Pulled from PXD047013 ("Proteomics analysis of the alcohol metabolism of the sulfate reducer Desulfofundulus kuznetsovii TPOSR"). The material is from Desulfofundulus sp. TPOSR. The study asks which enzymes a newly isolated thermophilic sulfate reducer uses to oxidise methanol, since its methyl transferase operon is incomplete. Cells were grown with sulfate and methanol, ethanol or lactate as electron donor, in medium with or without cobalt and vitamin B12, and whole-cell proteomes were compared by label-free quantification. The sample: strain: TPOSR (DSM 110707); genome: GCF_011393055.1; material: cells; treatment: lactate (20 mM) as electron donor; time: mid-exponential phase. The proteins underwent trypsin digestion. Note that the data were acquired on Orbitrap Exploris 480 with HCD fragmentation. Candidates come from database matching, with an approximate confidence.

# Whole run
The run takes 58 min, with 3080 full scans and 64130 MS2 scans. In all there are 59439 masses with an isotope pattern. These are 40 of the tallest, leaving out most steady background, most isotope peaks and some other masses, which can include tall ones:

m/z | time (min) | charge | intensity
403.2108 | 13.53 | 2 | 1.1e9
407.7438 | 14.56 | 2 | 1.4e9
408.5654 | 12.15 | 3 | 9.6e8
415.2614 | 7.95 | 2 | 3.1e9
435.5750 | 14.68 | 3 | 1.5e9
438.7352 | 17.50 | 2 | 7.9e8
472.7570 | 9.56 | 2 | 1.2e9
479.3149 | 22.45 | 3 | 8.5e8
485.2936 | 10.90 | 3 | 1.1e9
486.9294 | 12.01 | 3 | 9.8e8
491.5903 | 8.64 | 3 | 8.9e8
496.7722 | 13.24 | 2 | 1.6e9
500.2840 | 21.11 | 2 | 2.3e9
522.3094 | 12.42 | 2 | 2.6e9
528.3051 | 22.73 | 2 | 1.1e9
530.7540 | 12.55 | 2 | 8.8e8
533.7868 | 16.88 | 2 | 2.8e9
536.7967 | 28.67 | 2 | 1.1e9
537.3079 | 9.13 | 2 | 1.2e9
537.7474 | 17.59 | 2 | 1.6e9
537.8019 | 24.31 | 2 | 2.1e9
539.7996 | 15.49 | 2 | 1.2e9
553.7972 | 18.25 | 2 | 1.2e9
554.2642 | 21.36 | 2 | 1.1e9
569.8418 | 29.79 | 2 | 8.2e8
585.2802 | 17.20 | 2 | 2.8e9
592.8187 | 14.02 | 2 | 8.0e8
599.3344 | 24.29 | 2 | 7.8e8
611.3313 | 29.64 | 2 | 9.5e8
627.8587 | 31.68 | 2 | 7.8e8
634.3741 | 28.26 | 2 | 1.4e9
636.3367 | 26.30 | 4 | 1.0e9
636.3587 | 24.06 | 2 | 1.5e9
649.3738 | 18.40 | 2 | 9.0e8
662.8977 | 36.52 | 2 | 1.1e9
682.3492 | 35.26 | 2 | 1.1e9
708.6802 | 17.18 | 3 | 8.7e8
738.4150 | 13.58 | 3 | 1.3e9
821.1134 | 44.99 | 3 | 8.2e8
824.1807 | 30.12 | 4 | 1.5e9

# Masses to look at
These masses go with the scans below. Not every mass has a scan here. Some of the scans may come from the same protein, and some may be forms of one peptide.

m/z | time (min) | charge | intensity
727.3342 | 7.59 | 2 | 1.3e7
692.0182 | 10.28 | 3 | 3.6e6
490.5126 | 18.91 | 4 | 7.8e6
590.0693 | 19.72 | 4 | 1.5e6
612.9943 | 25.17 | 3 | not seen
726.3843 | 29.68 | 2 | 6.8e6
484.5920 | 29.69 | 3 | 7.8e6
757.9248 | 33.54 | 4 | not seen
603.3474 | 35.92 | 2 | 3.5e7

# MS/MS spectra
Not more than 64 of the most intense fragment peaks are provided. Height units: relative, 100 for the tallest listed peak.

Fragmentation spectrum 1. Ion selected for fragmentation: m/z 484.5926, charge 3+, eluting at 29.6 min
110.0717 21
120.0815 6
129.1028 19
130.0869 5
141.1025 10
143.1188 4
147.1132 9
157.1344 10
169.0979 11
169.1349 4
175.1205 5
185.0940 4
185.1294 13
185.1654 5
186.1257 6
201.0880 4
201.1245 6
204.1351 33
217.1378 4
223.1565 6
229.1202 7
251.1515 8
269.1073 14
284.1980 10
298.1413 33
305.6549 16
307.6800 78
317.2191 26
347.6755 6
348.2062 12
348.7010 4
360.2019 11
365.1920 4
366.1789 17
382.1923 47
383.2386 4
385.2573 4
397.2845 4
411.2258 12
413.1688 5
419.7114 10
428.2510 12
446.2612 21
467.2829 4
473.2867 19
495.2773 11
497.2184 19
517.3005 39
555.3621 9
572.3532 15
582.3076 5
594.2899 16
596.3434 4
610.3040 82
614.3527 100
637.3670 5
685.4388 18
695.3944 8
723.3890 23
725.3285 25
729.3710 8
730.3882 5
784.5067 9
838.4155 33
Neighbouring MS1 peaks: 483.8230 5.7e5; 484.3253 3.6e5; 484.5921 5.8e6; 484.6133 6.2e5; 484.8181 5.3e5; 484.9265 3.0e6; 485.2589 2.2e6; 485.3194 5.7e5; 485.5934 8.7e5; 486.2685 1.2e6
Ranked matches:
- IMHIDIDPAEIGK (prob. 99%)
Source protein: Acetolactate synthase (SAMN02745219_01104, A0A1M6E5E3, Desulfofundulus thermosubterraneus)
Identified fragments:
110.0717 21 imm. H
120.0815 6 ?
129.1028 19 y1-H2O
130.0869 5 y1-NH3
141.1025 10 internal PA-CO
143.1188 4 ?
147.1132 9 y1
157.1344 10 ?
169.0979 11 internal PA
169.1349 4 ?
175.1205 5 ?
185.0940 4 ?
185.1294 13 ?
185.1654 5 ?
186.1257 6 y2-H2O
201.0880 4 internal AE
201.1245 6 internal ID-CO
204.1351 33 y2
217.1378 4 a2
223.1565 6 internal HI-CO
229.1202 7 internal ID
251.1515 8 internal HI
269.1073 14 internal MH
284.1980 10 ?
298.1413 33 internal PAE
305.6549 16 b5 2+
307.6800 78 y6 2+
317.2191 26 y3
347.6755 6 ?
348.2062 12 ?
348.7010 4 ?
360.2019 11 ?
365.1920 4 y7 2+
366.1789 17 internal HID
382.1923 47 b3
383.2386 4 ?
385.2573 4 ?
397.2845 4 ?
411.2258 12 internal PAEI
413.1688 5 internal DPAE
419.7114 10 b7 2+
428.2510 12 y4-H2O
446.2612 21 y4
467.2829 4 a4
473.2867 19 ?
495.2773 11 b4
497.2184 19 internal MHID
517.3005 39 y5
555.3621 9 ?
572.3532 15 ?
582.3076 5 a5
594.2899 16 ?
596.3434 4 y6-H2O
610.3040 82 b5
614.3527 100 y6
637.3670 5 ?
685.4388 18 ?
695.3944 8 a6
723.3890 23 b6
725.3285 25 ?
729.3710 8 ?
730.3882 5 ?
784.5067 9 ?
838.4155 33 b7

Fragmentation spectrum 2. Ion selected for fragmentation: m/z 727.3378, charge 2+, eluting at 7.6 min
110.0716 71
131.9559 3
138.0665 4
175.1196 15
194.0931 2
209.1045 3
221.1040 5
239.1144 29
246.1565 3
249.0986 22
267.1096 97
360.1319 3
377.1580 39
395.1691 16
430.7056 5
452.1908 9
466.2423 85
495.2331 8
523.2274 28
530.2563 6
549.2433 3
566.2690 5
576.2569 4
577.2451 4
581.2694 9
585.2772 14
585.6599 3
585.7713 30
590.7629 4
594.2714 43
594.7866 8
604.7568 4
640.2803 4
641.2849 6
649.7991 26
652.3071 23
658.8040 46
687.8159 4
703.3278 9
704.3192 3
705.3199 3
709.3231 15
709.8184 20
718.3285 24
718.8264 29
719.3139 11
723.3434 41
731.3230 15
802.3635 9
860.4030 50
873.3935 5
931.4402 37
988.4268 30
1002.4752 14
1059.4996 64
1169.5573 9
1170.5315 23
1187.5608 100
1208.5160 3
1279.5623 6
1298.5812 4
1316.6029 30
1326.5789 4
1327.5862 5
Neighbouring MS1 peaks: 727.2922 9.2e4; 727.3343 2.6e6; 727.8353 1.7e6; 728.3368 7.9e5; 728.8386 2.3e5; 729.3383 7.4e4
Ranked matches:
- HEQGAAHAADGYAR (prob. 99%)
Source protein: Acetolactate synthase (SAMN02745219_01104, A0A1M6E5E3, Desulfofundulus thermosubterraneus)
Identified fragments:
110.0716 71 imm. H
131.9559 3 ?
138.0665 4 ?
175.1196 15 y1
194.0931 2 ?
209.1045 3 internal AH
221.1040 5 ?
239.1144 29 a2
246.1565 3 y2
249.0986 22 b2-H2O
267.1096 97 b2
360.1319 3 ?
377.1580 39 b3-H2O
395.1691 16 b3
430.7056 5 y8 2+
452.1908 9 b4
466.2423 85 y4
495.2331 8 a5
523.2274 28 b5
530.2563 6 y11 2+
549.2433 3 ?
566.2690 5 ?
576.2569 4 b6-H2O
577.2451 4 ?
581.2694 9 y5
585.2772 14 y12-H2O 2+
585.6599 3 ?
585.7713 30 y12-NH3 2+
590.7629 4 ?
594.2714 43 ?
594.7866 8 ?
604.7568 4 b12 2+
640.2803 4 b13 2+
641.2849 6 ?
649.7991 26 y13-H2O 2+
652.3071 23 y6
658.8040 46 y13 2+
687.8159 4 ?
703.3278 9 a7
704.3192 3 ?
705.3199 3 ?
709.3231 15 ?
709.8184 20 ?
718.3285 24 precursor-H2O 2+
718.8264 29 precursor-NH3 2+
719.3139 11 ?
723.3434 41 y7
731.3230 15 b7
802.3635 9 b8
860.4030 50 y8
873.3935 5 b9
931.4402 37 y9
988.4268 30 b10
1002.4752 14 y10
1059.4996 64 y11
1169.5573 9 y12-H2O
1170.5315 23 y12-NH3
1187.5608 100 y12
1208.5160 3 b12
1279.5623 6 ?
1298.5812 4 y13-H2O
1316.6029 30 y13
1326.5789 4 ?
1327.5862 5 ?

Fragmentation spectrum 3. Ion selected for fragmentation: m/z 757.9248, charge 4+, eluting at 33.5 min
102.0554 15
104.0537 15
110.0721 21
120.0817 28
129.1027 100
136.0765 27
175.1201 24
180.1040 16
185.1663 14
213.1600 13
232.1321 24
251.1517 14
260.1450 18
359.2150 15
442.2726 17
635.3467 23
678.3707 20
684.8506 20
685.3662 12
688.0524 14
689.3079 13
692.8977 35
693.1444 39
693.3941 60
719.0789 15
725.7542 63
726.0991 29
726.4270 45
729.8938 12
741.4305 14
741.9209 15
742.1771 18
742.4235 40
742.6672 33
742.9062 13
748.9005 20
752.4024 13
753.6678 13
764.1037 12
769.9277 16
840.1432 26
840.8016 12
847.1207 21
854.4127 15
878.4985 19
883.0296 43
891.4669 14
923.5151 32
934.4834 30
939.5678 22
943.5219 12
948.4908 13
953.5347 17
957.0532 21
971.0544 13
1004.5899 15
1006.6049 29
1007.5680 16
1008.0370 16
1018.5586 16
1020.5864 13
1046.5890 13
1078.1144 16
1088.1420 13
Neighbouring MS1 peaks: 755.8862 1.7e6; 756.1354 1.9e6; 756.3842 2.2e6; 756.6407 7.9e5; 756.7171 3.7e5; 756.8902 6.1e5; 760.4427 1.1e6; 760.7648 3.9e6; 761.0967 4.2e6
Ranked matches:
- IM[+15.9949]HIDIDPAEIGKNVRVDIPLVGDVKR (prob. 90%)
Source protein: Acetolactate synthase (SAMN02745219_01104, A0A1M6E5E3, Desulfofundulus thermosubterraneus)
Identified fragments:
102.0554 15 imm. E
104.0537 15 imm. M
110.0721 21 imm. H
120.0817 28 ?
129.1027 100 ?
136.0765 27 ?
175.1201 24 y1
180.1040 16 ?
185.1663 14 ?
213.1600 13 ?
232.1321 24 ?
251.1517 14 ?
260.1450 18 ?
359.2150 15 ?
442.2726 17 y8 2+
635.3467 23 ?
678.3707 20 ?
684.8506 20 ?
685.3662 12 ?
688.0524 14 ?
689.3079 13 ?
692.8977 35 y25 4+
693.1444 39 y25 4+ 13C
693.3941 60 y25 4+ 13C2
719.0789 15 ?
725.7542 63 y20 3+
726.0991 29 ?
726.4270 45 ?
729.8938 12 ?
741.4305 14 ?
741.9209 15 precursor-CH4SO 4+
742.1771 18 precursor-CH4SO 4+ 13C
742.4235 40 precursor-CH4SO 4+ 13C2
742.6672 33 ?
742.9062 13 ?
748.9005 20 ?
752.4024 13 ?
753.6678 13 precursor-NH3 4+
764.1037 12 y21 3+
769.9277 16 ?
840.1432 26 y23 3+
840.8016 12 ?
847.1207 21 ?
854.4127 15 b7
878.4985 19 ?
883.0296 43 y16 2+
891.4669 14 ?
923.5151 32 y25 3+
934.4834 30 ?
939.5678 22 y17 2+
943.5219 12 ?
948.4908 13 ?
953.5347 17 ?
957.0532 21 ?
971.0544 13 ?
1004.5899 15 ?
1006.6049 29 ?
1007.5680 16 ?
1008.0370 16 b18-H2O 2+
1018.5586 16 ?
1020.5864 13 ?
1046.5890 13 ?
1078.1144 16 ?
1088.1420 13 y20 2+

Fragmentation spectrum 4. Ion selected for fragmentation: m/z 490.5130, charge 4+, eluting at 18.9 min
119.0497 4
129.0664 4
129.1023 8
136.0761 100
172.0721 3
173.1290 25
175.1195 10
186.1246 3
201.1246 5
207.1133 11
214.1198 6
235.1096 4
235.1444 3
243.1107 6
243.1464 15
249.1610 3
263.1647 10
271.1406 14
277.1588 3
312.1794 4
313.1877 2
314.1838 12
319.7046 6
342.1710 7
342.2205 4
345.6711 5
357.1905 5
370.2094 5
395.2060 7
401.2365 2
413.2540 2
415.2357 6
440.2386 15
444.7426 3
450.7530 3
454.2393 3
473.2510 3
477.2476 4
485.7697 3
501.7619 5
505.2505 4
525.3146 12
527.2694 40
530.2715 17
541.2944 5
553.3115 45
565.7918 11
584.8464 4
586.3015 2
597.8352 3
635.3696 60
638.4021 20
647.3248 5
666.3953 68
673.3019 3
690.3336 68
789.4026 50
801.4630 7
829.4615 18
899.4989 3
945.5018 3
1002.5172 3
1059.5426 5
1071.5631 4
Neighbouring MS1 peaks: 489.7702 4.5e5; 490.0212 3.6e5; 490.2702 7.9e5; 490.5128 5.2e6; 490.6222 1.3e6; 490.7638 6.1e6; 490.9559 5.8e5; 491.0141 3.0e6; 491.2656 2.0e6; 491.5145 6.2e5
Ranked matches:
- AERPVIYAGGGVVYSGAHR (prob. 99%)
Source protein: Acetolactate synthase (SAMN02745219_01104, A0A1M6E5E3, Desulfofundulus thermosubterraneus)
Identified fragments:
119.0497 4 ?
129.0664 4 internal AG
129.1023 8 ?
136.0761 100 imm. Y
172.0721 3 internal GGG
173.1290 25 ?
175.1195 10 y1
186.1246 3 ?
201.1246 5 ?
207.1133 11 internal YA-CO
214.1198 6 internal GGV
235.1096 4 internal YA
235.1444 3 ?
243.1107 6 internal AGGG
243.1464 15 ?
249.1610 3 ?
263.1647 10 ?
271.1406 14 internal GGGV
277.1588 3 b5 2+
312.1794 4 y2
313.1877 2 internal GGVV
314.1838 12 ?
319.7046 6 ?
342.1710 7 ?
342.2205 4 ?
345.6711 5 y6 2+
357.1905 5 b3
370.2094 5 ?
395.2060 7 y7 2+
401.2365 2 ?
413.2540 2 ?
415.2357 6 b7 2+
440.2386 15 y4
444.7426 3 y8 2+
450.7530 3 b8 2+
454.2393 3 b4
473.2510 3 y9 2+
477.2476 4 ?
485.7697 3 ?
501.7619 5 y10 2+
505.2505 4 ?
525.3146 12 a5
527.2694 40 y5
530.2715 17 y11 2+
541.2944 5 ?
553.3115 45 b5
565.7918 11 y12 2+
584.8464 4 ?
586.3015 2 ?
597.8352 3 ?
635.3696 60 ?
638.4021 20 a6
647.3248 5 y13 2+
666.3953 68 b6
673.3019 3 y6-NH3
690.3336 68 y6
789.4026 50 y7
801.4630 7 a7
829.4615 18 b7
899.4989 3 ?
945.5018 3 y9
1002.5172 3 y10
1059.5426 5 y11
1071.5631 4 b11

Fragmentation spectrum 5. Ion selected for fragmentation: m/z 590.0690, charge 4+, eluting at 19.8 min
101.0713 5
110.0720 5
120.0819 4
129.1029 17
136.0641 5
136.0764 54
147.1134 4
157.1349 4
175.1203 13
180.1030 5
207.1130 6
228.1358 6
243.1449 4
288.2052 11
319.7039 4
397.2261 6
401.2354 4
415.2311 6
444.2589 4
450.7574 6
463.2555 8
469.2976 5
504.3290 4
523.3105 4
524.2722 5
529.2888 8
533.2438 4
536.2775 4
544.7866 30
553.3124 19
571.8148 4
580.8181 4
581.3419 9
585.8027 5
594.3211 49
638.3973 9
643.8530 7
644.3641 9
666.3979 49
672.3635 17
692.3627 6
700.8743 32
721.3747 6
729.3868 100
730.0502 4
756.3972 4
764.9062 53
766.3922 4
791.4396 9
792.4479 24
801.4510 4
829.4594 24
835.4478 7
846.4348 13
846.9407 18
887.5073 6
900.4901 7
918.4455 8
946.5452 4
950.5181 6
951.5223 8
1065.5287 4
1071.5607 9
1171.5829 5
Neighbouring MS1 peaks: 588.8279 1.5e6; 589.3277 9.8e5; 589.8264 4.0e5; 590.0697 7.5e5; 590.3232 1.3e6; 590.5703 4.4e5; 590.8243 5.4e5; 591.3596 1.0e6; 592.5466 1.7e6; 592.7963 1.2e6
Against scan 4, this peptide measures about 398.22 Da heavier. Recurring here: scan 4's b5, b6, b7, b7 2+, b8 2+, b11 and y1. Shifted by that mass, divided by the ion's charge: scan 4's y6 2+ to 544.7866 (y9 2+ here), y7 2+ to 594.3211 (y10 2+ here), y8 2+ to 643.8530 (y11 2+ here), y9 2+ to 672.3635 (y12 2+ here), y10 2+ to 700.8743 (y13 2+ here).
Ranked matches:
- AERPVIYAGGGVVYSGAHRELR (prob. 99%)
Source protein: Acetolactate synthase (SAMN02745219_01104, A0A1M6E5E3, Desulfofundulus thermosubterraneus)
Identified fragments:
101.0713 5 ?
110.0720 5 imm. H
120.0819 4 ?
129.1029 17 ?
136.0641 5 ?
136.0764 54 imm. Y
147.1134 4 ?
157.1349 4 ?
175.1203 13 y1
180.1030 5 ?
207.1130 6 ?
228.1358 6 ?
243.1449 4 ?
288.2052 11 y2
319.7039 4 ?
397.2261 6 ?
401.2354 4 ?
415.2311 6 b7 2+
444.2589 4 ?
450.7574 6 b8 2+
463.2555 8 y8 2+
469.2976 5 ?
504.3290 4 ?
523.3105 4 ?
524.2722 5 ?
529.2888 8 ?
533.2438 4 ?
536.2775 4 b11 2+
544.7866 30 y9 2+
553.3124 19 b5
571.8148 4 ?
580.8181 4 ?
581.3419 9 ?
585.8027 5 ?
594.3211 49 y10 2+
638.3973 9 a6
643.8530 7 y11 2+
644.3641 9 ?
666.3979 49 b6
672.3635 17 y12 2+
692.3627 6 y13-NH3 2+
700.8743 32 y13 2+
721.3747 6 ?
729.3868 100 y14 2+
730.0502 4 ?
756.3972 4 y15-NH3 2+
764.9062 53 y15 2+
766.3922 4 ?
791.4396 9 ?
792.4479 24 ?
801.4510 4 ?
829.4594 24 b7
835.4478 7 ?
846.4348 13 y16 2+
846.9407 18 y16 2+ 13C
887.5073 6 ?
900.4901 7 b8
918.4455 8 ?
946.5452 4 ?
950.5181 6 ?
951.5223 8 ?
1065.5287 4 ?
1071.5607 9 b11
1171.5829 5 ?

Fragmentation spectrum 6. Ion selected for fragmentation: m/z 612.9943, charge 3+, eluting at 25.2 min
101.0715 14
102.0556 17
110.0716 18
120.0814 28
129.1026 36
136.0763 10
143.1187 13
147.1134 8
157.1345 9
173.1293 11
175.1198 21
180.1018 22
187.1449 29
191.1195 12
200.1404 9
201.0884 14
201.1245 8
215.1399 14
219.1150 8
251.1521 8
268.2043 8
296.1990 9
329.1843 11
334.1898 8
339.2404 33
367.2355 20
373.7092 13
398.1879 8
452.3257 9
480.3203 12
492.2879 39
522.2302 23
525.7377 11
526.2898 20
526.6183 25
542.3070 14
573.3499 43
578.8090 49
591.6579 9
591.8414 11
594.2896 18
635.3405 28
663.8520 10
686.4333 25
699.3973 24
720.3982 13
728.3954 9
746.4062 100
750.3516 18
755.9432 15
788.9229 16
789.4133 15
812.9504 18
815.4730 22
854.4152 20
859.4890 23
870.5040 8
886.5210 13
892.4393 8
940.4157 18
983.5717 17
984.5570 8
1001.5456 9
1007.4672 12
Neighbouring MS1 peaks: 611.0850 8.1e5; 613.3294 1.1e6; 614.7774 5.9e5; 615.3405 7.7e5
Compared with scan 3, the neutral mass is about 1191.71 Da lighter. Shared peaks include that scan's b7 and y1. Moved by the same mass, divided by the ion's charge: scan 3's y20 2+ to 492.2879 (y9 2+ here), y25 3+ to 526.2898 (y14 3+ here).
Ranked matches:
- IM[+15.9949]HIDIDPAEIGKNVR (prob. 99%)
Source protein: Acetolactate synthase (SAMN02745219_01104, A0A1M6E5E3, Desulfofundulus thermosubterraneus)
Identified fragments:
101.0715 14 ?
102.0556 17 imm. E
110.0716 18 imm. H
120.0814 28 ?
129.1026 36 ?
136.0763 10 ?
143.1187 13 ?
147.1134 8 ?
157.1345 9 ?
173.1293 11 ?
175.1198 21 y1
180.1018 22 ?
187.1449 29 ?
191.1195 12 ?
200.1404 9 ?
201.0884 14 ?
201.1245 8 ?
215.1399 14 ?
219.1150 8 ?
251.1521 8 ?
268.2043 8 ?
296.1990 9 ?
329.1843 11 ?
334.1898 8 b3-CH4SO
339.2404 33 ?
367.2355 20 ?
373.7092 13 ?
398.1879 8 b3
452.3257 9 ?
480.3203 12 ?
492.2879 39 y9 2+
522.2302 23 ?
525.7377 11 ?
526.2898 20 y14 3+
526.6183 25 ?
542.3070 14 ?
573.3499 43 y5
578.8090 49 ?
591.6579 9 ?
591.8414 11 ?
594.2896 18 ?
635.3405 28 ?
663.8520 10 y12 2+
686.4333 25 y6
699.3973 24 ?
720.3982 13 y13 2+
728.3954 9 ?
746.4062 100 ?
750.3516 18 ?
755.9432 15 ?
788.9229 16 y14 2+
789.4133 15 ?
812.9504 18 ?
815.4730 22 y7
854.4152 20 b7
859.4890 23 ?
870.5040 8 ?
886.5210 13 y8
892.4393 8 ?
940.4157 18 ?
983.5717 17 y9
984.5570 8 ?
1001.5456 9 ?
1007.4672 12 ?

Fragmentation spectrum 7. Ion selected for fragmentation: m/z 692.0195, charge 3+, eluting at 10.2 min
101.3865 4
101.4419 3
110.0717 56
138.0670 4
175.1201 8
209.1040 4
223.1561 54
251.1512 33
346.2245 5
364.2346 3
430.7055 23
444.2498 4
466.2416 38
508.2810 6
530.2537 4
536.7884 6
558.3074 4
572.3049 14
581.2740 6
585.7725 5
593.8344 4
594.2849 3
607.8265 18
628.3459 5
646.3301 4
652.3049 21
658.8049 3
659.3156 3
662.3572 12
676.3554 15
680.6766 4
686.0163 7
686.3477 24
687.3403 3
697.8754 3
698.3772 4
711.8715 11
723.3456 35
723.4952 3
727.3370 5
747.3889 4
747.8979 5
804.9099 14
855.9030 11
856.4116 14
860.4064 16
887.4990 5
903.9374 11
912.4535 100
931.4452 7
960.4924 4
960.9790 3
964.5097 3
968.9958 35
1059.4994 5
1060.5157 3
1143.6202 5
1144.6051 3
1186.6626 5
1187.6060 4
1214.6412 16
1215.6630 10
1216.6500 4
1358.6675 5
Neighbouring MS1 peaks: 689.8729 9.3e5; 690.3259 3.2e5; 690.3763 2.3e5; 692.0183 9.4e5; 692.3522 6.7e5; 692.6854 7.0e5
Against scan 2, this peptide measures about 620.38 Da heavier. The peaks in common include that scan's y6, y7, y8, y8 2+, y9, y11, y11 2+ and y13 2+. Shifted by that mass: that scan's b2 to 887.4990 (b7 here), b5 to 1143.6202 (b10 here).
Ranked matches:
- HILTRHEQGAAHAADGYAR (prob. 99%)
Source protein: Acetolactate synthase (SAMN02745219_01104, A0A1M6E5E3, Desulfofundulus thermosubterraneus)
Identified fragments:
101.3865 4 ?
101.4419 3 ?
110.0717 56 imm. H
138.0670 4 ?
175.1201 8 y1
209.1040 4 internal AH
223.1561 54 a2
251.1512 33 b2
346.2245 5 b3-H2O
364.2346 3 b3
430.7055 23 y8 2+
444.2498 4 b7 2+
466.2416 38 y4
508.2810 6 b8 2+
530.2537 4 y11 2+
536.7884 6 b9 2+
558.3074 4 ?
572.3049 14 b10 2+
581.2740 6 y5
585.7725 5 y12-NH3 2+
593.8344 4 ?
594.2849 3 y12 2+
607.8265 18 b11 2+
628.3459 5 ?
646.3301 4 y18 3+
652.3049 21 y6
658.8049 3 y13 2+
659.3156 3 ?
662.3572 12 ?
676.3554 15 b12 2+
680.6766 4 ?
686.0163 7 precursor-H2O 3+
686.3477 24 precursor-NH3 3+
687.3403 3 ?
697.8754 3 ?
698.3772 4 ?
711.8715 11 b13 2+
723.3456 35 y7
723.4952 3 ?
727.3370 5 y14 2+
747.3889 4 b14 2+
747.8979 5 ?
804.9099 14 b15 2+
855.9030 11 y16 2+
856.4116 14 y16 2+ 13C
860.4064 16 y8
887.4990 5 b7
903.9374 11 y17-NH3 2+
912.4535 100 y17 2+
931.4452 7 y9
960.4924 4 y18-NH3 2+
960.9790 3 ?
964.5097 3 ?
968.9958 35 y18 2+
1059.4994 5 y11
1060.5157 3 ?
1143.6202 5 b10
1144.6051 3 ?
1186.6626 5 ?
1187.6060 4 ?
1214.6412 16 b11
1215.6630 10 ?
1216.6500 4 ?
1358.6675 5 ?

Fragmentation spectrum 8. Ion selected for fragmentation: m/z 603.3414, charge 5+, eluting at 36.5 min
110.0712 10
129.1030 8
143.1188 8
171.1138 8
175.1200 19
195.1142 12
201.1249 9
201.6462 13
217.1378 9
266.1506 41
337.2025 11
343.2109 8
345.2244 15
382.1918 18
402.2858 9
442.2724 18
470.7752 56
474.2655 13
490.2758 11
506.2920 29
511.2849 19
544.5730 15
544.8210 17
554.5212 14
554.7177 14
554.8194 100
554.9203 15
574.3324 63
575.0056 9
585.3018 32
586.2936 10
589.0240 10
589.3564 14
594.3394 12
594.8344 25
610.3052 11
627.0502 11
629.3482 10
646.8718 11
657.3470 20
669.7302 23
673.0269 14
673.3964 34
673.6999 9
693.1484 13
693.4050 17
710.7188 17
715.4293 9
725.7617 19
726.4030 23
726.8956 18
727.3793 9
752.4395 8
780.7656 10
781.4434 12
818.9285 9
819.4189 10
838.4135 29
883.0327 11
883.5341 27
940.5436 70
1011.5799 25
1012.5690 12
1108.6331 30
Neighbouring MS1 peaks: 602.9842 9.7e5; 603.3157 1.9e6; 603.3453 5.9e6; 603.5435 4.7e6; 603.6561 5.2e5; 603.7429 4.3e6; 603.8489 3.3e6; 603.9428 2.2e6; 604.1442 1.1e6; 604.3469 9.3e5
Relative to scan 3, this peptide measures about 16.00 Da lighter. Recurring here: that scan's y1, y8 2+, y16 2+ and y20 3+. Moved by the same mass: that scan's b7 to 838.4135.
Ranked matches:
- IMHIDIDPAEIGKNVRVDIPLVGDVKR (prob. 90%)
Source protein: Acetolactate synthase (SAMN02745219_01104, A0A1M6E5E3, Desulfofundulus thermosubterraneus)
Identified fragments:
110.0712 10 imm. H
129.1030 8 ?
143.1188 8 ?
171.1138 8 ?
175.1200 19 y1
195.1142 12 ?
201.1249 9 ?
201.6462 13 y3 2+
217.1378 9 a2
266.1506 41 ?
337.2025 11 y6 2+
343.2109 8 ?
345.2244 15 ?
382.1918 18 b3
402.2858 9 y3
442.2724 18 y8 2+
470.7752 56 ?
474.2655 13 ?
490.2758 11 ?
506.2920 29 ?
511.2849 19 ?
544.5730 15 ?
544.8210 17 ?
554.5212 14 ?
554.7177 14 ?
554.8194 100 ?
554.9203 15 ?
574.3324 63 y5
575.0056 9 ?
585.3018 32 ?
586.2936 10 ?
589.0240 10 y16 3+
589.3564 14 y16 3+ 13C
594.3394 12 ?
594.8344 25 ?
610.3052 11 b5
627.0502 11 ?
629.3482 10 ?
646.8718 11 ?
657.3470 20 ?
669.7302 23 y18 3+
673.0269 14 b18 3+
673.3964 34 y6
673.6999 9 ?
693.1484 13 ?
693.4050 17 y19 3+
710.7188 17 b19 3+
715.4293 9 ?
725.7617 19 y20 3+
726.4030 23 ?
726.8956 18 ?
727.3793 9 ?
752.4395 8 ?
780.7656 10 b21 3+
781.4434 12 ?
818.9285 9 ?
819.4189 10 ?
838.4135 29 b7
883.0327 11 y16 2+
883.5341 27 y8
940.5436 70 ?
1011.5799 25 ?
1012.5690 12 ?
1108.6331 30 ?

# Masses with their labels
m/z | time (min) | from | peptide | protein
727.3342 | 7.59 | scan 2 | HEQGAAHAADGYAR | Acetolactate synthase (A0A1M6E5E3)
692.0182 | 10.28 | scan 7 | HILTRHEQGAAHAADGYAR | Acetolactate synthase (A0A1M6E5E3)
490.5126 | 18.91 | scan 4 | AERPVIYAGGGVVYSGAHR | Acetolactate synthase (A0A1M6E5E3)
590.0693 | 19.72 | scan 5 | AERPVIYAGGGVVYSGAHRELR | Acetolactate synthase (A0A1M6E5E3)
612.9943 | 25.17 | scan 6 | IM[+15.9949]HIDIDPAEIGKNVR | Acetolactate synthase (A0A1M6E5E3)
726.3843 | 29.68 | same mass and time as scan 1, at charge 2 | IMHIDIDPAEIGK | Acetolactate synthase (A0A1M6E5E3)
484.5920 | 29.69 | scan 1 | IMHIDIDPAEIGK | Acetolactate synthase (A0A1M6E5E3)
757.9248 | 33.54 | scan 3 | IM[+15.9949]HIDIDPAEIGKNVRVDIPLVGDVKR | Acetolactate synthase (A0A1M6E5E3)
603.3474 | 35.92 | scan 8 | IMHIDIDPAEIGKNVRVDIPLVGDVKR | Acetolactate synthase (A0A1M6E5E3)

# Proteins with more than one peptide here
- Scans 1, 2, 3, 4, 5, 6, 7 and 8: 7 peptides of Acetolactate synthase (SAMN02745219_01104, A0A1M6E5E3, Desulfofundulus thermosubterraneus). These scans cover residues 43-61, 202-223 and 296-322 of its 552 residues.